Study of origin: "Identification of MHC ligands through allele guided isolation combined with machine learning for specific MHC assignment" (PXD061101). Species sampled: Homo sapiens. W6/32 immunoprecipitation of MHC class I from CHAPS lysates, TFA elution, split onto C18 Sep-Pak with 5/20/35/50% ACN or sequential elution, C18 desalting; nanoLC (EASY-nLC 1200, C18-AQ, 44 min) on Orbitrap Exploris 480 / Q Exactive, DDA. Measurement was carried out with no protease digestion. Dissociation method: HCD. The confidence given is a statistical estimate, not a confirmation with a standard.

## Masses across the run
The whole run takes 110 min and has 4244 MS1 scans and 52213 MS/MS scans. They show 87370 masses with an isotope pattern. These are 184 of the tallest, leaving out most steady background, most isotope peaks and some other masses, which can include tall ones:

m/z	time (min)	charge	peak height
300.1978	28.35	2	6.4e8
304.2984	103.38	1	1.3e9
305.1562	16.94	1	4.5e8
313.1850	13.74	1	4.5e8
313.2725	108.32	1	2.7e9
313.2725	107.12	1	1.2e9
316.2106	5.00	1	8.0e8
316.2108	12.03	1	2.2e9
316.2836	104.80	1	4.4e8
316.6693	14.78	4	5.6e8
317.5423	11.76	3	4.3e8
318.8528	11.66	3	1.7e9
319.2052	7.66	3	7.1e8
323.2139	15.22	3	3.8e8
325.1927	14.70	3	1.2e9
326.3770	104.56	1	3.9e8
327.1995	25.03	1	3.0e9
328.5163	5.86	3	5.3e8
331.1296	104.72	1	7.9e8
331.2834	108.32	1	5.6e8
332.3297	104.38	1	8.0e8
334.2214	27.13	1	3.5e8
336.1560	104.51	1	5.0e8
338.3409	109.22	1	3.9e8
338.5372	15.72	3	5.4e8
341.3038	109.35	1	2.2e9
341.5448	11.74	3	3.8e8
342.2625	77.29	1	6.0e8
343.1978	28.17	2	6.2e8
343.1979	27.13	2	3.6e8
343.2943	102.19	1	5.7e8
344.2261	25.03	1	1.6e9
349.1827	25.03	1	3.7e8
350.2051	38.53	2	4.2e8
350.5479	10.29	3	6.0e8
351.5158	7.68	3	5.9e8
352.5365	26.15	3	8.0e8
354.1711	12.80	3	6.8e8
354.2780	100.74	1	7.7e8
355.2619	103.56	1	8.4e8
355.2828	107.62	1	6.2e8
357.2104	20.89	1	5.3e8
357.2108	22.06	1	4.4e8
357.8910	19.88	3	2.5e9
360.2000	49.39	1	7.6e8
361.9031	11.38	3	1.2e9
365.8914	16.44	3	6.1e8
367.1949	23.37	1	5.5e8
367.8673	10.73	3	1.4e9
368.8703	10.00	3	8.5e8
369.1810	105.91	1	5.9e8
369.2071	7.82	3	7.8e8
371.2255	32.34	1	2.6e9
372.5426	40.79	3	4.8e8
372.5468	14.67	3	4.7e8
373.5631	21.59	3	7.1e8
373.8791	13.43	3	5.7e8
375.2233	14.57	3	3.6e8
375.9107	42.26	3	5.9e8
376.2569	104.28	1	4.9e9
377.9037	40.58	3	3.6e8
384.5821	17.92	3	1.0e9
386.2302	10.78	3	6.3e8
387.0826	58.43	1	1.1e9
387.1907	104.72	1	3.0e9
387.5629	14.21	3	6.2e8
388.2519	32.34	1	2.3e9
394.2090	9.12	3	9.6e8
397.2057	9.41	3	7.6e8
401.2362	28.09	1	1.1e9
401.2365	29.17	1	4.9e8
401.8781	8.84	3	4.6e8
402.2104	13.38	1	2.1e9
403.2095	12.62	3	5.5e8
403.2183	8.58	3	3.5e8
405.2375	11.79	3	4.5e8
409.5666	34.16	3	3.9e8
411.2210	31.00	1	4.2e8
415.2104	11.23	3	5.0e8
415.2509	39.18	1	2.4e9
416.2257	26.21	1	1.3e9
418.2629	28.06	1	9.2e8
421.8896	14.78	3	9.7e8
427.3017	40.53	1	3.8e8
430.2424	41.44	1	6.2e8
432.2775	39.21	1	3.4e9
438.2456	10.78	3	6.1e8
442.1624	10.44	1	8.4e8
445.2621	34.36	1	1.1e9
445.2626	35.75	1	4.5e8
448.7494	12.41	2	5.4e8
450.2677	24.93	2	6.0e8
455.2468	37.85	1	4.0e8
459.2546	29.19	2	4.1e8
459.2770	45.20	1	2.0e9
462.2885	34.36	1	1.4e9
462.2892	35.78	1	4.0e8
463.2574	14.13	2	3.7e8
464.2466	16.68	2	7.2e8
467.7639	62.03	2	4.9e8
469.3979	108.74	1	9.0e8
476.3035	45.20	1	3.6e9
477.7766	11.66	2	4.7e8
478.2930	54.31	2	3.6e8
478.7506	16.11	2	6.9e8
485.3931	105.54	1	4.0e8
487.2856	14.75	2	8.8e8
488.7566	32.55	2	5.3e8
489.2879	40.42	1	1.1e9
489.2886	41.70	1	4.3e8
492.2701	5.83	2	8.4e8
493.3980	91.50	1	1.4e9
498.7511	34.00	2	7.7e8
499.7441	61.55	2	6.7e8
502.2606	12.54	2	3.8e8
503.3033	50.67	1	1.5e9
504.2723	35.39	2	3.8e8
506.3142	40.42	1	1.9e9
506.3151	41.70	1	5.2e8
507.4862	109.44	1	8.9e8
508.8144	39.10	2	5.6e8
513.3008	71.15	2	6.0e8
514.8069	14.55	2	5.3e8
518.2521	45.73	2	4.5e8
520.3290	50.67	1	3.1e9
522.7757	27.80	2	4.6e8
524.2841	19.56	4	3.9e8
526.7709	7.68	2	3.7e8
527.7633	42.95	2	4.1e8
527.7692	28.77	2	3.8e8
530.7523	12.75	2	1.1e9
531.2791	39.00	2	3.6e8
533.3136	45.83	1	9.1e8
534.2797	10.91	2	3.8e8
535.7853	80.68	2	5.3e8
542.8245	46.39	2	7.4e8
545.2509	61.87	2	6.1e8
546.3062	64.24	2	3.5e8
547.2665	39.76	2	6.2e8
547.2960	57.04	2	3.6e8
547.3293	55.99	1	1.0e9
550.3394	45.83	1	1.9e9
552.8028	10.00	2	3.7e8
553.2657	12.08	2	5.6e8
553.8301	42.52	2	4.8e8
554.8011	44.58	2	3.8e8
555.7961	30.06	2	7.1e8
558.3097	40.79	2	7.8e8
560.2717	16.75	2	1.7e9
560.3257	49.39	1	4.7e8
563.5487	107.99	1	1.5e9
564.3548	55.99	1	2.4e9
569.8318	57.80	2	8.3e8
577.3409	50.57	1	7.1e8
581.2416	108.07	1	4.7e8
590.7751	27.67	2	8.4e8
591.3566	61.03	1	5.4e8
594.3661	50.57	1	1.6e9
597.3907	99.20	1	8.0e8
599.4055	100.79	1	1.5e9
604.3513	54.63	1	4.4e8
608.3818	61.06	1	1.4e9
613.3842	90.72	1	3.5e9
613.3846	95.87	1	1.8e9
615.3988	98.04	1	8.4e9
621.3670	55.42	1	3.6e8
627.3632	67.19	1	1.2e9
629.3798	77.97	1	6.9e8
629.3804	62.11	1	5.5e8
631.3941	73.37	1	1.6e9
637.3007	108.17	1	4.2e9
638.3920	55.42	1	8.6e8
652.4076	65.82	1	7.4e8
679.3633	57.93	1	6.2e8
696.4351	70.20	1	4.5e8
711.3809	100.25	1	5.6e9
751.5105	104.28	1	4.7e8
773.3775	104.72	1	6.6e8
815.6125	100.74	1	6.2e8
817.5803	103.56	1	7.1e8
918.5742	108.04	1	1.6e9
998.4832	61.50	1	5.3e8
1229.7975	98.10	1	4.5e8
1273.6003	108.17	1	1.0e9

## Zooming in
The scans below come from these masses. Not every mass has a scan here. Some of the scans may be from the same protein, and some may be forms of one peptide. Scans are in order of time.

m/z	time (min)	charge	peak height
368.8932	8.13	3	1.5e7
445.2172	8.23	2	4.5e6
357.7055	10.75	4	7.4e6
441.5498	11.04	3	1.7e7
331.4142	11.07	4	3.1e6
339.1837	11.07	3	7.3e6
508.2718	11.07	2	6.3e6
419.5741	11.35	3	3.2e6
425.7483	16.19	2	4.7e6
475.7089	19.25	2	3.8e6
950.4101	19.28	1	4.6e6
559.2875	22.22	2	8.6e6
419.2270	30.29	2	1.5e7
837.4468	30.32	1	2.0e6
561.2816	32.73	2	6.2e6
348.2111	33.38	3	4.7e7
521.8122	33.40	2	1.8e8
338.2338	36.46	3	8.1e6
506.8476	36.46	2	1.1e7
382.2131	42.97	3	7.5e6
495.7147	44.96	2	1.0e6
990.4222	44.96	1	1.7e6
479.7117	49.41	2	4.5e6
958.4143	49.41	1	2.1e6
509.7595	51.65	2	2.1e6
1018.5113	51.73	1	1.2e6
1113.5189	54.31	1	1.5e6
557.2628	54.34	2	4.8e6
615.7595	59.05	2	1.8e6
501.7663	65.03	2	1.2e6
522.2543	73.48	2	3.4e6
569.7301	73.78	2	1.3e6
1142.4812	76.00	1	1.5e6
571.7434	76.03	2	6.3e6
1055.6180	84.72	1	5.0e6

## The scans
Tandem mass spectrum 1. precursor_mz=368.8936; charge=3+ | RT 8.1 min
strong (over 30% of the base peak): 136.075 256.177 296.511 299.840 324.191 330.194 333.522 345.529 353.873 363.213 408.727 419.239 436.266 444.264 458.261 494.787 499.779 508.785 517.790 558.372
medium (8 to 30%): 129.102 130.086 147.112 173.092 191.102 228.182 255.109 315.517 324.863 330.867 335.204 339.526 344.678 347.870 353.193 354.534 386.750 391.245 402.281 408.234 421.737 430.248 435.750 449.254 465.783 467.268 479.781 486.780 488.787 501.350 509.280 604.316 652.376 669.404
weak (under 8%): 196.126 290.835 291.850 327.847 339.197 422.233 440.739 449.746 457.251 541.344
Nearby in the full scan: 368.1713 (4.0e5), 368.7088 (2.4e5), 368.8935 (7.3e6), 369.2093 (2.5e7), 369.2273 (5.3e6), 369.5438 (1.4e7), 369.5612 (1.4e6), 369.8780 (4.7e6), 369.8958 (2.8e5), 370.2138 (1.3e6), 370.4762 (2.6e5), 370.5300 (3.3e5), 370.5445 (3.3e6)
Best candidate: RVYQGVRVK
Conf.: 0.99
Source protein: POU domain class 2-associating factor 2 (POU2AF2, Q8IXP5)
Matched peaks: 129.102 y1-18 | 130.086 y1-17 | 136.075 Imm-Y | 147.112 y1 | 228.182 a2 | 256.177 b2 | 335.204 y6-17(2+) | 363.213 precursor-17(3+) | 391.245 a3 | 402.281 y3 | 419.239 b3 | 421.737 b7-17(2+) | 430.248 b7(2+) | 479.781 b8(2+) | 501.350 y4 | 541.344 y5-17 | 558.372 y5 | 604.316 b5 | 669.404 y6-17

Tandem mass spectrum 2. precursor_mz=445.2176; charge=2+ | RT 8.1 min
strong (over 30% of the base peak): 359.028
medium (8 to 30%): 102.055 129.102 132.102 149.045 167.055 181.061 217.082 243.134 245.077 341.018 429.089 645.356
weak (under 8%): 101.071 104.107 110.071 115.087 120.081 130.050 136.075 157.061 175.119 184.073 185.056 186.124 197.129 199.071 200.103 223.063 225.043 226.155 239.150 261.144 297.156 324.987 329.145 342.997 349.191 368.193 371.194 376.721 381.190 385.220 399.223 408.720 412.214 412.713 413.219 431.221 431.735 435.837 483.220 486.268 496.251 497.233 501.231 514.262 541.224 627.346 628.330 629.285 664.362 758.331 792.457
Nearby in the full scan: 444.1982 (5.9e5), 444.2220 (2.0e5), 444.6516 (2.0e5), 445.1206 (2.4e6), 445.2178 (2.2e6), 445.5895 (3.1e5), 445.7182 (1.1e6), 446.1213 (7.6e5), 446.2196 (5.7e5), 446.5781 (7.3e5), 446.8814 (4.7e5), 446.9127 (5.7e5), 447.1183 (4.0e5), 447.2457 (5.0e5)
Best candidate: DEGKAQEL
Conf.: 0.75
Close rivals: EDIRDEL - 0.10
More than one sequence is compatible with the scan.
Source protein: Surfeit locus protein 6 (SURF6, O75683), if the peptide is right
Matched peaks, taking the likeliest candidate: 101.071 Imm-Q | 102.055 Imm-E | 132.102 y1 | 217.082 a2 | 243.134 y2-18 | 245.077 b2 | 261.144 y2 | 329.145 int. AQE | 371.194 y3-18 | 385.220 int. GKAQ | 483.220 b5-18 | 501.231 b5 | 627.346 y6-18 | 628.330 y6-17 | 629.285 b6 | 645.356 y6 | 758.331 b7

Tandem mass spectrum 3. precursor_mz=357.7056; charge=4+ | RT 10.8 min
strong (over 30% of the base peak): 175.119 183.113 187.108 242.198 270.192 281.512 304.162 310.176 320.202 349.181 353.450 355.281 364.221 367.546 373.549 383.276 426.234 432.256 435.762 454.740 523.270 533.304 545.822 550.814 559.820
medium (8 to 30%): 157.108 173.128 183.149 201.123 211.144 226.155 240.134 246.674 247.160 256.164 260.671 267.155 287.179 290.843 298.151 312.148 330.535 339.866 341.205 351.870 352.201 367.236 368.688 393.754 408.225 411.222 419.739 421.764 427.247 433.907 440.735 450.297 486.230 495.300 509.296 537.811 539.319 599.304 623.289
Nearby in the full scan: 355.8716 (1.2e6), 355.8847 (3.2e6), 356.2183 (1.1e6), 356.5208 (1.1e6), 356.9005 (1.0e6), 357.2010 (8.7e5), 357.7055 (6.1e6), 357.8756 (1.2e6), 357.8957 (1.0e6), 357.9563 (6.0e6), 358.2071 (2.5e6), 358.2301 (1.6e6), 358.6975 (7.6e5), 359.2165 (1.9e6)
Best candidate: RLLHGRHFTYK
Conf.: 0.99
Source protein: Suppressor of fused homolog (SUFU, Q9UMX1)
Matched peaks: 242.198 a2 | 260.671 b4(2+) | 270.192 b2 | 290.843 b7(3+) | 310.176 y2 | 339.866 b8(3+) | 349.181 y8(3+) | 353.450 precursor-17(4+) | 355.281 a3 | 367.236 b6(2+) | 373.549 b9(3+) | 383.276 b3 | 411.222 y3 | 427.247 b7-17(2+) | 435.762 b7(2+) | 454.740 y7(2+) | 509.296 b8(2+) | 523.270 y8(2+) | 550.814 b9-18(2+) | 559.820 b9(2+)

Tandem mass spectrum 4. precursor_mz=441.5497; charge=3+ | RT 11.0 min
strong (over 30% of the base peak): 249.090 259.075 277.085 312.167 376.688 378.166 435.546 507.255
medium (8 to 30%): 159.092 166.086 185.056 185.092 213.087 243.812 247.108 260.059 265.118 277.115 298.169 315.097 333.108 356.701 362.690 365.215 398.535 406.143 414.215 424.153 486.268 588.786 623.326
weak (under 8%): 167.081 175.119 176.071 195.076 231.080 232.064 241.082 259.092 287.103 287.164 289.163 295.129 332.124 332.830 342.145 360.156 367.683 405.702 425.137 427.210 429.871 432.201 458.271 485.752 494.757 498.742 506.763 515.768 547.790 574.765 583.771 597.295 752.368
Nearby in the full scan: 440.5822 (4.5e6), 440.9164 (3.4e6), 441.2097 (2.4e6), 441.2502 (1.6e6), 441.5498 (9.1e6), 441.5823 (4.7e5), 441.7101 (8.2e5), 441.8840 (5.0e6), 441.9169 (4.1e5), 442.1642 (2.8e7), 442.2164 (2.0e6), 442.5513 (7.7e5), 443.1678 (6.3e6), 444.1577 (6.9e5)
Best candidate: EYWDRQRNR
Conf.: 0.99
Source protein: tRNA (34-2'-O)-methyltransferase regulator WDR6 (WDR6, Q9NNW5)
Matched peaks: 159.092 Imm-W | 175.119 y1 | 265.118 a2 | 287.164 y4(2+) | 289.163 y2 | 356.701 y5-17(2+) | 365.215 y5(2+) | 398.535 y8(3+) | 414.215 y6-17(2+) | 435.546 precursor-18(3+) | 506.763 y7-18(2+) | 507.255 y7-17(2+) | 515.768 y7(2+) | 574.765 b8(2+) | 588.786 y8-17(2+) | 597.295 y8(2+)

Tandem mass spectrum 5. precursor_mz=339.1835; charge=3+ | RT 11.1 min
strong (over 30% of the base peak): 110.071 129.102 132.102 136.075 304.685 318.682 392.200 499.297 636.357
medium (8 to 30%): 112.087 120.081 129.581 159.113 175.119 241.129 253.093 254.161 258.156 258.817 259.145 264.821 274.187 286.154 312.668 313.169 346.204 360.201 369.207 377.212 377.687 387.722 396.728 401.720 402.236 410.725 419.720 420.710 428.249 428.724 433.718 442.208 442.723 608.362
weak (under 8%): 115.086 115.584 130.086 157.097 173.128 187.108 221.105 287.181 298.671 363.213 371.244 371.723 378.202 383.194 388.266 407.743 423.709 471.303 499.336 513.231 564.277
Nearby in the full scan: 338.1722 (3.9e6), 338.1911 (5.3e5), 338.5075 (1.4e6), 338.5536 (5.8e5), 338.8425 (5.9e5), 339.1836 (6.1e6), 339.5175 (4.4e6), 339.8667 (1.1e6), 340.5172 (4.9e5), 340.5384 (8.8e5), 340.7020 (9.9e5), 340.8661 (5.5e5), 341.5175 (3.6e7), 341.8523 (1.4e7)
Best candidate: TRLQHM[Oxidation]TL
Conf.: 0.99
Source protein: N-acylneuraminate-9-phosphatase (NANP, Q8TBE9)
Matched peaks: 110.071 Imm-H | 112.087 Imm-R-17 | 129.581 b2(2+) | 132.102 y1 | 241.129 b2-17 | 258.156 b2 | 318.682 b5(2+) | 371.244 b3 | 383.194 b6-18(2+) | 392.200 b6(2+) | 433.718 b7-18(2+) | 442.723 b7(2+) | 471.303 a4 | 499.297 b4 | 608.362 a5 | 636.357 b5

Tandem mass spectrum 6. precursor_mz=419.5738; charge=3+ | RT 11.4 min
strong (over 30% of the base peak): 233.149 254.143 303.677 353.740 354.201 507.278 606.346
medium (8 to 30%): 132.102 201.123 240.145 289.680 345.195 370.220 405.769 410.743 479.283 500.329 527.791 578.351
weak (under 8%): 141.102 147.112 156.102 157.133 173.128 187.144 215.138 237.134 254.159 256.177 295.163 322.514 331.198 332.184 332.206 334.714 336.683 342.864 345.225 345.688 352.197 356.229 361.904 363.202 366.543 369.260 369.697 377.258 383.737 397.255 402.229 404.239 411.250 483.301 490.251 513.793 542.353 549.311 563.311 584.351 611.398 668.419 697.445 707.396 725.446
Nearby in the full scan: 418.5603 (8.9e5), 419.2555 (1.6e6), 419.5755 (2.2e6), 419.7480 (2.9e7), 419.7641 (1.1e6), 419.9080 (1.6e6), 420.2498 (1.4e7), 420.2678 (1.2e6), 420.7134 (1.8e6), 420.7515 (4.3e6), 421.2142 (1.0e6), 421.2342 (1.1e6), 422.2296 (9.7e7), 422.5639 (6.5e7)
Best candidate: unassigned

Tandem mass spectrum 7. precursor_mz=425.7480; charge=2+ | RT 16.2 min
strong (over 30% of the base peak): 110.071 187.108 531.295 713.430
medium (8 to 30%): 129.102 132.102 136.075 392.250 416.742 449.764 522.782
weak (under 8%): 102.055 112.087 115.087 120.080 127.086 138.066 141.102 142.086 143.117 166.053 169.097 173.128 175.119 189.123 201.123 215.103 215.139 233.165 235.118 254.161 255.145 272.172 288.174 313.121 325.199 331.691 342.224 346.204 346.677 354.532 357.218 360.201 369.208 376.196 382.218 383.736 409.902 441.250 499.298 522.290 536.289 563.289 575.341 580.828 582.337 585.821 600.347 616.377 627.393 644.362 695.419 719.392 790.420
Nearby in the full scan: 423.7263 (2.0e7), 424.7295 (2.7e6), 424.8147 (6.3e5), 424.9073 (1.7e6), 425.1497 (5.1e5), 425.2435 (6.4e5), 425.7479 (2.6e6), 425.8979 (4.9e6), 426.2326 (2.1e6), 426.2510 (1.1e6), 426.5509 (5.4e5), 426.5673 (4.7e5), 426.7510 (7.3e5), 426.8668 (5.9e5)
Best candidate: HPRIASGL
Conf.: 0.70
Source protein: Glutathione S-transferase 3, mitochondrial (MGST3, O14880), if the peptide is right
Matched peaks: 110.071 Imm-H | 112.087 Imm-R-17 | 132.102 y1 | 189.123 y2 | 235.118 b2 | 288.174 b5(2+) | 331.691 b6(2+) | 357.218 y7(2+) | 360.201 b7(2+) | 416.742 precursor-18(2+) | 575.341 b5 | 582.337 int. PRIASG | 616.377 y6 | 644.362 b6-18 | 695.419 y7-18 | 713.430 y7 | 719.392 b7

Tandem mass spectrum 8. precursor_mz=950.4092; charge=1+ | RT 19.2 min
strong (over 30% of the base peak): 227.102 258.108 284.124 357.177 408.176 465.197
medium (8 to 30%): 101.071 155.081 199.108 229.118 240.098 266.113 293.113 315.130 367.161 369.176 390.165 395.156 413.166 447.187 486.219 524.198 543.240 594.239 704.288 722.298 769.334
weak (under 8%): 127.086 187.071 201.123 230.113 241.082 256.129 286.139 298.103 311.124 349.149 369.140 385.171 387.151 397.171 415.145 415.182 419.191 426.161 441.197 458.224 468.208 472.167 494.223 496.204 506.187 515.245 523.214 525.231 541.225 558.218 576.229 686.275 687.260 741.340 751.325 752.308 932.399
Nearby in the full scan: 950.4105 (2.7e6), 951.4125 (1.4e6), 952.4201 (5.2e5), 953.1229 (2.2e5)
Best candidate: VEQEGPEY
Conf.: 0.99
Source protein: HLA class I histocompatibility antigen, C alpha chain (HLA-C, P10321) (or a close relative)
Matched peaks: 101.071 Imm-Q | 127.086 int. GP-28 | 155.081 int. GP | 187.071 int. EG | 199.108 int. PE-28 | 201.123 a2 | 227.102 int. PE | 229.118 b2 | 230.113 int. EQ-28 | 240.098 int. EQ-18 | 258.108 int. EQ | 266.113 int. EGP-18 | 284.124 int. EGP | 293.113 y2-18 | 311.124 y2 | 315.130 int. QEG | 357.177 b3 | 369.140 int. EQE-18 | 387.151 int. EQE | 390.165 y3-18 | 408.176 y3 | 413.166 int. EGPE | 447.187 y4-18 | 458.224 a4 | 465.197 y4 | 468.208 b4-18 | 486.219 b4 | 515.245 a5 | 525.231 b5-18 | 543.240 b5 | 576.229 y5-18 | 594.239 y5 | 704.288 y6-18 | 722.298 y6 | 741.340 a7 | 751.325 b7-18 | 752.308 b7-17 | 769.334 b7 | 932.399 precursor-18

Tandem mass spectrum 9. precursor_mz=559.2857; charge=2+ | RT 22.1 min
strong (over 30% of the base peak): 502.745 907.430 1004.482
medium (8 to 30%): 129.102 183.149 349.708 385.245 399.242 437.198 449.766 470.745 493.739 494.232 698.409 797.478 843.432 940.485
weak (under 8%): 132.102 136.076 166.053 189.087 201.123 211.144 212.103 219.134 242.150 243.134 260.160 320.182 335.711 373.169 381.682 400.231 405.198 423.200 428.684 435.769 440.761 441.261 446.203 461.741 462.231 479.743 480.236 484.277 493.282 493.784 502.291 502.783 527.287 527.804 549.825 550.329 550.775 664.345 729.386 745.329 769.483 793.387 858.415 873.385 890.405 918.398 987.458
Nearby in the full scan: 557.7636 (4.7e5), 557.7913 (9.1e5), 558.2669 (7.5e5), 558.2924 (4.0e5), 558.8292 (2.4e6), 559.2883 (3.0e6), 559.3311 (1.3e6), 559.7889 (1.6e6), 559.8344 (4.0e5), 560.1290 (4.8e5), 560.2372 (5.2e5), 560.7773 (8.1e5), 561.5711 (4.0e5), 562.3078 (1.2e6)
Best candidate: IPNERTM[Oxidation]QL
Conf.: 0.99
Source protein: Vacuolar protein sorting-associated protein 52 homolog (VPS52, Q8N1B4)
Matched peaks: 132.102 y1 | 183.149 a2 | 211.144 b2 | 212.103 int. PN | 242.150 y2-18 | 243.134 y2-17 | 260.160 y2 | 470.745 y8-64(2+) | 493.739 b8(2+) | 494.232 y8-17(2+) | 502.745 y8(2+) | 527.287 precursor-64(2+) | 550.775 precursor-17(2+) | 664.345 y5 | 729.386 y6-64 | 745.329 int. PNERTM[Oxidation] | 793.387 y6 | 843.432 y7-64 | 858.415 b7 | 890.405 y7-17 | 907.430 y7 | 940.485 y8-64 | 987.458 y8-17 | 1004.482 y8

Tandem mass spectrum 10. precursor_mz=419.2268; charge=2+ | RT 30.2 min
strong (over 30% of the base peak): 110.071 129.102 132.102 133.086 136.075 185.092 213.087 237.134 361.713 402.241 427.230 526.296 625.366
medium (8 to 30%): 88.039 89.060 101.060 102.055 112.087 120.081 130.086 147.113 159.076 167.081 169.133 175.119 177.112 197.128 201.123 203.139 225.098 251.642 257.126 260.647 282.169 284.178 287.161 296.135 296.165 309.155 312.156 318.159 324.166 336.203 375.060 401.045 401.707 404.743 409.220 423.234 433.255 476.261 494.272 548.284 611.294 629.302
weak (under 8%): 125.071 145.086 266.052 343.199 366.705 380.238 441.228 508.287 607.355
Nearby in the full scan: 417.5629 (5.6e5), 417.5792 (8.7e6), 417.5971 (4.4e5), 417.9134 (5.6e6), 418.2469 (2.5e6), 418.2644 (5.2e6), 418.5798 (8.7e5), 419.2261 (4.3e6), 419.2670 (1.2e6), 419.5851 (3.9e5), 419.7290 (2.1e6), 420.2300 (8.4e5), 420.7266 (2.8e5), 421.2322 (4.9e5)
Best candidate: DPVVHSAL
Conf.: 0.99
Source protein: 4'-phosphopantetheine phosphatase (PANK4, Q9NVE7)
Matched peaks: 88.039 a1 | 110.071 Imm-H | 132.102 y1 | 159.076 int. SA | 169.133 int. PV-28 | 185.092 a2 | 197.128 int. PV | 203.139 y2 | 213.087 b2 | 225.098 int. HS | 237.134 int. VH | 296.135 int. HSA | 309.155 b6-18(2+) | 312.156 b3 | 318.159 b6(2+) | 324.166 int. VHS | 336.203 int. VVH | 361.713 y7(2+) | 409.220 y4-18 | 423.234 int. VVHS | 427.230 y4 | 433.255 int. PVVH | 508.287 y5-18 | 526.296 y5 | 548.284 b5 | 607.355 y6-18 | 625.366 y6

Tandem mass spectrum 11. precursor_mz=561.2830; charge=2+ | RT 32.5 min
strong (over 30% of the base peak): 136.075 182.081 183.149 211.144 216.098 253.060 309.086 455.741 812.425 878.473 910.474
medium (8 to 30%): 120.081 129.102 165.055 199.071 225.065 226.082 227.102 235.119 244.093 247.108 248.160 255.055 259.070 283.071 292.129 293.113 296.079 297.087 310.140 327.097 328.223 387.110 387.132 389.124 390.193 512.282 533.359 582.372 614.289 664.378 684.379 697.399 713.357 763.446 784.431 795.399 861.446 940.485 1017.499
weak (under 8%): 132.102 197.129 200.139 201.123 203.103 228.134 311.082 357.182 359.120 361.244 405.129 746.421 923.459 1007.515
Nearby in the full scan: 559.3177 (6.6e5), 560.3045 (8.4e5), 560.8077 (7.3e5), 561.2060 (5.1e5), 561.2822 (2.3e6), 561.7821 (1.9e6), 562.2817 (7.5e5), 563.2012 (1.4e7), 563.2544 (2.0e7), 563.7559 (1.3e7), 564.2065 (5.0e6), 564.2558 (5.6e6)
Best candidate: NEDVRVVQY
Conf.: 0.99
Source protein: Guanine nucleotide exchange protein SMCR8 (SMCR8, Q8TEV9)
Matched peaks: 136.075 Imm-Y | 182.081 y1 | 216.098 a2 | 226.082 b2-18 | 244.093 b2 | 292.129 y2-18 | 293.113 y2-17 | 310.140 y2 | 357.182 b6(2+) | 359.120 b3 | 614.289 b5 | 664.378 y5 | 713.357 b6 | 746.421 y6-17 | 763.446 y6 | 784.431 a7 | 795.399 b7-17 | 812.425 b7 | 861.446 y7-17 | 878.473 y7 | 923.459 b8-17 | 940.485 b8 | 1007.515 y8

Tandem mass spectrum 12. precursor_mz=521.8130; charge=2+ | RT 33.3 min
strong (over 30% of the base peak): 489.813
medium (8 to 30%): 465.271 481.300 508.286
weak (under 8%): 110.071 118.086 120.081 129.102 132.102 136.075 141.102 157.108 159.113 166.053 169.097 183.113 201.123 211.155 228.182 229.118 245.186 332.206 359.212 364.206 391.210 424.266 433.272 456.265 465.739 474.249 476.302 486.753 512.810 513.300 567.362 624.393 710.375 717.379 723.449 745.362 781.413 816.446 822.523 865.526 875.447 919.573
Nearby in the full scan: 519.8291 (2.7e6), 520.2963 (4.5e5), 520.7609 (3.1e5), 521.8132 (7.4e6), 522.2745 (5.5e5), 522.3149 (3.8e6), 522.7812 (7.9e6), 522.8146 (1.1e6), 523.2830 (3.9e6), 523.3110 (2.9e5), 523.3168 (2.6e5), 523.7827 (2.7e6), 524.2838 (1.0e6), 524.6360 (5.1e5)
Best candidate: RVM[Oxidation]APRALL
Conf.: 0.85
Source protein: HLA class I histocompatibility antigen, C alpha chain (HLA-C, P10321)
Matched peaks: 132.102 y1 | 228.182 a2 | 229.118 b4-17(2+) | 245.186 y2 | 364.206 b6(2+) | 391.210 b7-17(2+) | 456.265 b8(2+) | 474.249 b4 | 489.813 precursor-64(2+) | 512.810 precursor-18(2+) | 513.300 precursor-17(2+) | 710.375 b6-17 | 723.449 y7-64 | 781.413 b7-17 | 822.523 y8-64

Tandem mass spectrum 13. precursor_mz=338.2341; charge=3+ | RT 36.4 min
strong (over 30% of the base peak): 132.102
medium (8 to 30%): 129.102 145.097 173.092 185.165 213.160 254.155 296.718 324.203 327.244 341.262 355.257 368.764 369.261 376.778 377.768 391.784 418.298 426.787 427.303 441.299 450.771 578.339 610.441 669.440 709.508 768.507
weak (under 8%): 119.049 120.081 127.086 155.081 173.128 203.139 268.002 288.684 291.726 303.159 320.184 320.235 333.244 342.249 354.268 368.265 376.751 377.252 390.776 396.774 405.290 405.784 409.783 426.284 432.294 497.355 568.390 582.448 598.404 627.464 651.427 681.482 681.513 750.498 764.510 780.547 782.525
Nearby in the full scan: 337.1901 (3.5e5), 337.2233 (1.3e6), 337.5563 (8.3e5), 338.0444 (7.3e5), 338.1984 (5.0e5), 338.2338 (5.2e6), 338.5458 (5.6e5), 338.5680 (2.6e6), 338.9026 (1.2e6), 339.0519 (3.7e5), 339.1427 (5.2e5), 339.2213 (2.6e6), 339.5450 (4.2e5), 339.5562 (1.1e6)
Best candidate: IVRKLVTAL
Conf.: 0.98
Source protein: Guanine nucleotide exchange protein SMCR8 (SMCR8, Q8TEV9)
Matched peaks: 132.102 y1 | 185.165 a2 | 203.139 y2 | 213.160 b2 | 296.718 b5-18(2+) | 341.262 a3 | 355.257 b6(2+) | 369.261 b3 | 396.774 b7-18(2+) | 405.784 b7(2+) | 432.294 b8-18(2+) | 441.299 b8(2+) | 497.355 b4 | 582.448 a5 | 610.441 b5 | 681.513 a6 | 709.508 b6 | 782.525 y7-18

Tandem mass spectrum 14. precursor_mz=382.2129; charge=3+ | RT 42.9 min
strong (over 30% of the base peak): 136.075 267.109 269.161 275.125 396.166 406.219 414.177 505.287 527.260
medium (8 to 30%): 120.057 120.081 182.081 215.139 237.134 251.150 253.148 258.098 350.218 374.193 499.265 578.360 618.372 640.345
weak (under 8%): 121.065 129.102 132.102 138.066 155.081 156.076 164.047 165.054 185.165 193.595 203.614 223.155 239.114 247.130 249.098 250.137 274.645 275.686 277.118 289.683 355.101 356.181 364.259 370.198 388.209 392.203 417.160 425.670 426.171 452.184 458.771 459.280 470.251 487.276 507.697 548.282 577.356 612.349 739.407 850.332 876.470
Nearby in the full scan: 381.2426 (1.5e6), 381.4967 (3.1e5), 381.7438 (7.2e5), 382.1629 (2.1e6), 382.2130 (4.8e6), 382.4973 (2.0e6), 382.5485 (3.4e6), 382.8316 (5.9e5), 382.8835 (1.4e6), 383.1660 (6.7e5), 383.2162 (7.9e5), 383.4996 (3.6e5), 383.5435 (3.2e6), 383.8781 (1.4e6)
Best candidate: HEFLLVHHL
Conf.: 0.99
Source protein: Protein ELYS (AHCTF1, Q8WYP5)
Matched peaks: 120.081 Imm-F | 132.102 y1 | 203.614 y3(2+) | 237.134 int. VH | 239.114 a2 | 247.130 int. HH-28 | 249.098 b2-18 | 251.150 y2-18 | 253.148 y4(2+) | 267.109 b2 | 269.161 y2 | 275.125 int. HH | 277.118 int. EF | 350.218 int. LVH | 374.193 int. VHH | 388.209 y3-18 | 396.166 b3-18 | 406.219 y3 | 414.177 b3 | 487.276 y4-18 | 499.265 a4 | 505.287 y4 | 527.260 b4 | 612.349 a5 | 618.372 y5 | 640.345 b5 | 739.407 b6 | 876.470 b7

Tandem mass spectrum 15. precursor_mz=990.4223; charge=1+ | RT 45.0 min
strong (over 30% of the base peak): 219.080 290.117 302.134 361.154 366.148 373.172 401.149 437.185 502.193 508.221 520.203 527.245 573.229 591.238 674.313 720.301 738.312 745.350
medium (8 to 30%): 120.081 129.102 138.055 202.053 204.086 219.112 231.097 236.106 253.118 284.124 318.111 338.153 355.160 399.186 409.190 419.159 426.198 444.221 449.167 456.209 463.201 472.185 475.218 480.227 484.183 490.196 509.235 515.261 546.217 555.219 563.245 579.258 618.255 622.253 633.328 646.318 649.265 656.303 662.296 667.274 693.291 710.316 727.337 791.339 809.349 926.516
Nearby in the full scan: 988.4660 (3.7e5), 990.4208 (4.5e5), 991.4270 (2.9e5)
Best candidate: TEAAM[Oxidation]AFAY
Conf.: 0.99
Source protein: tRNA (34-2'-O)-methyltransferase regulator WDR6 (WDR6, Q9NNW5)
Matched peaks: 120.081 Imm-F | 231.097 b2 | 253.118 y2 | 290.117 int. AAM[Oxidation] | 302.134 b3 | 355.160 b4-18 | 361.154 int. AAM[Oxidation]A | 366.148 int. M[Oxidation]AF | 373.172 b4 | 419.159 int. EAAM[Oxidation] | 437.185 int. AM[Oxidation]AF | 456.209 b5-64 | 502.193 b5-18 | 520.203 b5 | 527.245 b6-64 | 563.245 a6 | 573.229 b6-18 | 591.238 b6 | 618.255 y5 | 674.313 b7-64 | 710.316 a7 | 720.301 b7-18 | 738.312 b7 | 745.350 b8-64 | 791.339 b8-18 | 809.349 b8

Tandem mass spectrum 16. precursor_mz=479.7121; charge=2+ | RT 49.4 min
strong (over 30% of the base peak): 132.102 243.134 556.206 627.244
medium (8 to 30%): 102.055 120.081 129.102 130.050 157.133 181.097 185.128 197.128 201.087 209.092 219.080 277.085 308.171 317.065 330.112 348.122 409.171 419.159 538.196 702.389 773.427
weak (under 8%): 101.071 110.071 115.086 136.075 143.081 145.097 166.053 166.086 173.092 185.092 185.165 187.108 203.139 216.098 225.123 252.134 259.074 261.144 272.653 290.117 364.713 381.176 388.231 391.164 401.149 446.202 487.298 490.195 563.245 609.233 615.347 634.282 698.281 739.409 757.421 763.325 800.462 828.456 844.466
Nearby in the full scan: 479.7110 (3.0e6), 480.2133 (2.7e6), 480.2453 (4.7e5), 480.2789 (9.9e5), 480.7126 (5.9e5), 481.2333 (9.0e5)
Best candidate: [Gln->pyro-Glu]-QPAEM[Oxidation]AAEL
Conf.: 0.99
Source protein: Pleckstrin homology domain-containing family J member 1 (PLEKHJ1, Q9NW61)
Matched peaks: 101.071 Imm-Q | 102.055 Imm-E | 115.086 int. AA-28 | 132.102 y1 | 143.081 int. AA | 173.092 int. AE-28 | 181.097 a2 | 201.087 int. AE | 209.092 b2 | 219.080 int. M[Oxidation]A | 243.134 y2-18 | 252.134 a3 | 259.074 int. EM[Oxidation]-18 | 261.144 y2 | 277.085 int. EM[Oxidation] | 290.117 int. M[Oxidation]AA | 330.112 int. AEM[Oxidation]-18 | 348.122 int. AEM[Oxidation] | 381.176 a4 | 391.164 b4-18 | 409.171 b4 | 419.159 int. AEM[Oxidation]A | 538.196 b5-18 | 556.206 b5 | 563.245 b6-64 | 609.233 b6-18 | 627.244 b6 | 634.282 b7-64 | 698.281 b7 | 763.325 b8-64

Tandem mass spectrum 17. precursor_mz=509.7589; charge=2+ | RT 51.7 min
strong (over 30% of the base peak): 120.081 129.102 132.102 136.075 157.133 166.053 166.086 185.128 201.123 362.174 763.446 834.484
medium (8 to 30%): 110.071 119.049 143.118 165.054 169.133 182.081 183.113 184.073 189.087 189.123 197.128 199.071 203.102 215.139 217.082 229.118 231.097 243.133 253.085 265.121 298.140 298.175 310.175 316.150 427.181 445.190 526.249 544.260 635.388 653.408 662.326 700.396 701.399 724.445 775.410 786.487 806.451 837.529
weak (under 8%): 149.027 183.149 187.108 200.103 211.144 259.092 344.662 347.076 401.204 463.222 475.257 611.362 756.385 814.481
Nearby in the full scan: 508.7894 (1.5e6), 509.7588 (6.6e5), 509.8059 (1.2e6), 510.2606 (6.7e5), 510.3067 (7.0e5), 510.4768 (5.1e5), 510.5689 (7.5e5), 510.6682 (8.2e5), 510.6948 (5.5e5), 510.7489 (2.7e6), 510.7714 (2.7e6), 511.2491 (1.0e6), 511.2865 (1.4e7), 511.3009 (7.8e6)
Best candidate: EVSEVIPVM[Oxidation]
Conf.: 0.99
Source protein: Uncharacterized protein C6orf62 (C6orf62, Q9GZU0)
Matched peaks: 166.053 y1 | 201.123 a2 | 229.118 b2 | 265.121 y2 | 298.140 b3-18 | 298.175 y3-64 | 316.150 b3 | 362.174 y3 | 427.181 b4-18 | 445.190 b4 | 475.257 y4 | 526.249 b5-18 | 544.260 b5

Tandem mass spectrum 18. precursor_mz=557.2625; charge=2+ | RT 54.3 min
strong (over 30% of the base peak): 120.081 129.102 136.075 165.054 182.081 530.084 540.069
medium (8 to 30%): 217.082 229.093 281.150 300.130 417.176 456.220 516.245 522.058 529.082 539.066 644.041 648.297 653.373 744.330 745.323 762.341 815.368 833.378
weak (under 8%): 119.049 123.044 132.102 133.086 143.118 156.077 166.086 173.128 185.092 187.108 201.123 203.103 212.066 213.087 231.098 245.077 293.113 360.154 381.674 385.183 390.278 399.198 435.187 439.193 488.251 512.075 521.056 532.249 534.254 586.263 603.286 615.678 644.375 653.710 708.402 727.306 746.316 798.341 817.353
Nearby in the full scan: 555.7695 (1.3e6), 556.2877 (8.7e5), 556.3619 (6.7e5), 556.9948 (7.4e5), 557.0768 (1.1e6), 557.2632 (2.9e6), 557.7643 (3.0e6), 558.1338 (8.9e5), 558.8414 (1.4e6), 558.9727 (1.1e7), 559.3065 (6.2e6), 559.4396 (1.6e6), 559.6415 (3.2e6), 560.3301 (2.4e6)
Best candidate: ETFGVNNAVY
Conf.: 0.99
Source protein: Eukaryotic translation initiation factor 3 subunit J (EIF3J, O75822)
Matched peaks: 120.081 Imm-F | 136.075 Imm-Y | 182.081 y1 | 203.103 a2 | 213.087 b2-18 | 229.093 int. NN | 231.098 b2 | 281.150 y2 | 300.130 int. NNA | 360.154 b3-18 | 385.183 int. GVNN | 399.198 int. VNNA | 417.176 b4-18 | 435.187 b4 | 516.245 b5-18 | 534.254 b5 | 648.297 b6 | 744.330 b7-18 | 762.341 b7 | 815.368 b8-18 | 833.378 b8

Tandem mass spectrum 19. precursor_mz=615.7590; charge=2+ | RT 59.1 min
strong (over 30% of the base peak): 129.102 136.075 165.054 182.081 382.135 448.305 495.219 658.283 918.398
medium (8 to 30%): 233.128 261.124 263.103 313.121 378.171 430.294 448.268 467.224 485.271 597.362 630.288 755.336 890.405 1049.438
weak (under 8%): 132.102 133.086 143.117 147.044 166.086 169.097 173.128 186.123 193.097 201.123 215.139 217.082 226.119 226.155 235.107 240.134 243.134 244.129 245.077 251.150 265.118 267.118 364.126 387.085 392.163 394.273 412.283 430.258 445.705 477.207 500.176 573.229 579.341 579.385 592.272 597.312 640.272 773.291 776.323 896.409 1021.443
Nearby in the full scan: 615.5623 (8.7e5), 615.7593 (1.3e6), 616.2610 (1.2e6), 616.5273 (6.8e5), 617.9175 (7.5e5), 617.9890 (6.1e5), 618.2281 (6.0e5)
Best candidate: DEHIYPYMY
Conf.: 0.99
Source protein: Menin (MEN1, O00255)
Matched peaks: 136.075 Imm-Y | 182.081 y1 | 217.082 a2 | 233.128 int. YP-28 | 245.077 b2 | 251.150 int. HI | 261.124 int. YP | 313.121 y2 | 364.126 b3-18 | 378.171 b6(2+) | 382.135 b3 | 392.163 int. PYM | 467.224 a4 | 477.207 b4-18 | 495.219 b4 | 630.288 a5 | 640.272 b5-18 | 658.283 b5 | 755.336 b6 | 890.405 a7 | 918.398 b7 | 1021.443 a8 | 1049.438 b8

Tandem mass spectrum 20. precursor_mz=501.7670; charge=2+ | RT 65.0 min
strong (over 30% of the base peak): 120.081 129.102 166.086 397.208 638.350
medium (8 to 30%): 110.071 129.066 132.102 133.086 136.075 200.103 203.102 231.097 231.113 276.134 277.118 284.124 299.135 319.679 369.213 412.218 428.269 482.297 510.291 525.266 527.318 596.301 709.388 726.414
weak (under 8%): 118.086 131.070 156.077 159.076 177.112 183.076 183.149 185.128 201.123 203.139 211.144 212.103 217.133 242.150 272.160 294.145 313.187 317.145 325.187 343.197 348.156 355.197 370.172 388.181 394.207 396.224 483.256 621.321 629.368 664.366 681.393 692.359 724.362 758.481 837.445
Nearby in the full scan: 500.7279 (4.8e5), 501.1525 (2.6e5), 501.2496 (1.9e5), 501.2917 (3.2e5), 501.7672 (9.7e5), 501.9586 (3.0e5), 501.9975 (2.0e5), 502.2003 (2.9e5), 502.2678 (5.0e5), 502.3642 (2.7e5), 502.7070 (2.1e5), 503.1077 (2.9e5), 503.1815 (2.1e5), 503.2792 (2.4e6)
Best candidate: LPADIQAQF
Conf.: 0.99
Source protein: Sorting nexin-8 (SNX8, Q9Y5X2)
Matched peaks: 120.081 Imm-F | 166.086 y1 | 183.149 a2 | 200.103 int. QA | 211.144 b2 | 242.150 int. IQ | 276.134 y2-18 | 277.118 y2-17 | 284.124 int. PAD | 294.145 y2 | 313.187 int. IQA | 348.156 y3-17 | 369.213 a4 | 397.208 b4 | 482.297 a5 | 510.291 b5 | 525.266 int. PADIQ | 596.301 int. PADIQA | 621.321 b6-17 | 638.350 b6 | 681.393 a7 | 692.359 b7-17 | 709.388 b7 | 837.445 b8

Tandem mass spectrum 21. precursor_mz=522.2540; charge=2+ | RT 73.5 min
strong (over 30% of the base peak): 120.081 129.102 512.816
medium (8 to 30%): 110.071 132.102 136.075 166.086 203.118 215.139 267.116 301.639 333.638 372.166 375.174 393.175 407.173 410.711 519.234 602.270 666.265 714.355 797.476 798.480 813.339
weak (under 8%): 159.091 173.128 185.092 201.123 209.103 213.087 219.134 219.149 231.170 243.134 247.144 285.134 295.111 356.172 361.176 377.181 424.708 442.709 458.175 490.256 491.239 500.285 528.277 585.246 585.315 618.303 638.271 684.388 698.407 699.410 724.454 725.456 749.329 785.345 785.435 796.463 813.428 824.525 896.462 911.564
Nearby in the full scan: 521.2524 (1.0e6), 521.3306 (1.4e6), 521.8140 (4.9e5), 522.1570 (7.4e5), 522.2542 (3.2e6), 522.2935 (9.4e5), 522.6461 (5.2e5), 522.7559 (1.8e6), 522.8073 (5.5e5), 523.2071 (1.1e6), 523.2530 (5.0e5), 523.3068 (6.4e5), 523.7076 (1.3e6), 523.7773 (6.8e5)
Best candidate: M[Oxidation]FYAHFVL
Conf.: 0.99
Source protein: Double-strand-break repair protein rad21 homolog (RAD21, O60216)
Matched peaks: 110.071 Imm-H | 120.081 Imm-F | 132.102 y1 | 136.075 Imm-Y | 231.170 y2 | 267.116 a2 | 295.111 b2 | 333.638 b5(2+) | 356.172 int. AHF | 372.166 int. YAH | 407.173 b6(2+) | 458.175 b3 | 490.256 precursor-64(2+) | 519.234 int. FYAH | 602.270 b5-64 | 638.271 a5 | 666.265 b5 | 785.345 a6 | 813.339 b6 | 896.462 y7

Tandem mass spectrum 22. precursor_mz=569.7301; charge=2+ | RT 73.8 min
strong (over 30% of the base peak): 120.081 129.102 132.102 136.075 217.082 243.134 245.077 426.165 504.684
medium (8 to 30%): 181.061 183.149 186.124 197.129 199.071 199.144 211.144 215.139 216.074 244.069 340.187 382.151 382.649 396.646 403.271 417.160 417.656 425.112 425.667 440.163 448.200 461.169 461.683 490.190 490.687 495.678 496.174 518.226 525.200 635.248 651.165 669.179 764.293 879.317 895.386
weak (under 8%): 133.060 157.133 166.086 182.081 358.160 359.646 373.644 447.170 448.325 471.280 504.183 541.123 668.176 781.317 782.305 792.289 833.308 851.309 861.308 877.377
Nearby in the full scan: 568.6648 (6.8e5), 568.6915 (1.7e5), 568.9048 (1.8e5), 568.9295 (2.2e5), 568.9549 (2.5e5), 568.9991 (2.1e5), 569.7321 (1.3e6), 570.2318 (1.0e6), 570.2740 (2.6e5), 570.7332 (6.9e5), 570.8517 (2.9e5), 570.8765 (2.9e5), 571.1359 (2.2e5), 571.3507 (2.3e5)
Best candidate: no reliable match

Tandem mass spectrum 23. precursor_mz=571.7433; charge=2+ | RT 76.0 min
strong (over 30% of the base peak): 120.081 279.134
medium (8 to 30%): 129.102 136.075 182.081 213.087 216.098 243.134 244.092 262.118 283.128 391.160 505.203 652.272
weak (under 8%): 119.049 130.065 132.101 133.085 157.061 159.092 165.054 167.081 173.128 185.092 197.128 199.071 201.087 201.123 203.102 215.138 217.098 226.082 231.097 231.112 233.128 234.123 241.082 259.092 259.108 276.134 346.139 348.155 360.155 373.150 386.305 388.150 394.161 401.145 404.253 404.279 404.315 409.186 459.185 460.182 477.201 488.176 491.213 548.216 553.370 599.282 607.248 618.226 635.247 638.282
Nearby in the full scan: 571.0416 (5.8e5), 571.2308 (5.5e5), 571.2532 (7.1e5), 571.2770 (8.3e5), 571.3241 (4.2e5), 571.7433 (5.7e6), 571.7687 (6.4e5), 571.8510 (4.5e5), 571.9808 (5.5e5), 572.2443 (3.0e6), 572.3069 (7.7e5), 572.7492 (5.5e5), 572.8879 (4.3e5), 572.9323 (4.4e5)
Best candidate: NEFNFPDPY
Conf.: 0.99
Source protein: 4'-phosphopantetheine phosphatase (PANK4, Q9NVE7)
Matched peaks: 120.081 Imm-F | 136.075 Imm-Y | 182.081 y1 | 185.092 int. PD-28 | 213.087 int. PD | 216.098 a2 | 226.082 b2-18 | 234.123 int. FN-28 | 244.092 b2 | 262.118 int. FN | 279.134 y2 | 360.155 int. FPD | 373.150 b3-18 | 391.160 b3 | 394.161 y3 | 409.186 int. FNF | 488.176 b4-17 | 491.213 y4 | 505.203 b4 | 635.247 b5-17 | 638.282 y5 | 652.272 b5

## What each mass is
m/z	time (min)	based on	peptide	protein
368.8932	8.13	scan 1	RVYQGVRVK	POU2AF2
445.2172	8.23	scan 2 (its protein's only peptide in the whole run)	DEGKAQEL (uncertain)	SURF6, if the peptide is right (rests on one peptide)
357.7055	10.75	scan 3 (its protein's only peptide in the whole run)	RLLHGRHFTYK	SUFU (rests on one peptide)
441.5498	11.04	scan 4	EYWDRQRNR	WDR6
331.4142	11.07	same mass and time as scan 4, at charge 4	EYWDRQRNR	WDR6
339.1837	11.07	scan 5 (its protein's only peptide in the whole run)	TRLQHM[Oxidation]TL	NANP (rests on one peptide)
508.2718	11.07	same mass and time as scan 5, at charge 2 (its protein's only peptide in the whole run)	TRLQHM[Oxidation]TL	NANP (rests on one peptide)
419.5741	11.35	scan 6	unknown	-
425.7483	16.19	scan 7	HPRIASGL (uncertain)	MGST3, if the peptide is right
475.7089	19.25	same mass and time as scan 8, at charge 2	VEQEGPEY	HLA-C (or a close relative)
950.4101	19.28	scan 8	VEQEGPEY	HLA-C (or a close relative)
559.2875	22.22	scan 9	IPNERTM[Oxidation]QL	VPS52
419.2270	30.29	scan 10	DPVVHSAL	PANK4
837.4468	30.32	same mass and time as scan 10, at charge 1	DPVVHSAL	PANK4
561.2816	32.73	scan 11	NEDVRVVQY	SMCR8
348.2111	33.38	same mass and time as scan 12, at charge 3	RVM[Oxidation]APRALL	HLA-C
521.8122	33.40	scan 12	RVM[Oxidation]APRALL	HLA-C
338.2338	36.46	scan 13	IVRKLVTAL	SMCR8
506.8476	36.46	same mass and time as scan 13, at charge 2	IVRKLVTAL	SMCR8
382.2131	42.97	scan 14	HEFLLVHHL	AHCTF1
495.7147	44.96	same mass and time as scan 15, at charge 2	TEAAM[Oxidation]AFAY	WDR6
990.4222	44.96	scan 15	TEAAM[Oxidation]AFAY	WDR6
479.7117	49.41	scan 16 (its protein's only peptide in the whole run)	[Gln->pyro-Glu]-QPAEM[Oxidation]AAEL	PLEKHJ1 (rests on one peptide)
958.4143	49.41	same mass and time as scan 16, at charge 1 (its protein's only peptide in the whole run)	[Gln->pyro-Glu]-QPAEM[Oxidation]AAEL	PLEKHJ1 (rests on one peptide)
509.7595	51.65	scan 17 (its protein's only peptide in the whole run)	EVSEVIPVM[Oxidation]	C6orf62 (rests on one peptide)
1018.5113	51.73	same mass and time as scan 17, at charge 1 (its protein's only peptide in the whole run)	EVSEVIPVM[Oxidation]	C6orf62 (rests on one peptide)
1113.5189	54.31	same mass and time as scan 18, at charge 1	ETFGVNNAVY	EIF3J
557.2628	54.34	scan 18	ETFGVNNAVY	EIF3J
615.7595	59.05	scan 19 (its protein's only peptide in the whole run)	DEHIYPYMY	MEN1 (rests on one peptide)
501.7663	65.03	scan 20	LPADIQAQF	SNX8
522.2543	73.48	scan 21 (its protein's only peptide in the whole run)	M[Oxidation]FYAHFVL	RAD21 (rests on one peptide)
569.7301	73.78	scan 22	unknown	-
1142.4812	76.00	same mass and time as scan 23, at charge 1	NEFNFPDPY	PANK4
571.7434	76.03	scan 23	NEFNFPDPY	PANK4
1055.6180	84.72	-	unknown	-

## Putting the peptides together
- Scans 4 and 15: 2 peptides of tRNA (34-2'-O)-methyltransferase regulator WDR6 (WDR6, Q9NNW5). These scans cover residues 665-673 and 842-850 of its 1121 residues.
- Scans 8 and 12: 2 peptides of HLA class I histocompatibility antigen, C alpha chain (HLA-C, P10321). These scans cover residues 2-10 and 76-83 of its 366 residues. 1 of the peptides could also come from a close relative.
- Scans 10 and 23: 2 peptides of 4'-phosphopantetheine phosphatase (PANK4, Q9NVE7). These scans cover residues 515-523 and 676-683 of its 773 residues.
- Scans 11 and 13: 2 peptides of Guanine nucleotide exchange protein SMCR8 (SMCR8, Q8TEV9). These scans cover residues 742-750 and 896-904 of its 937 residues.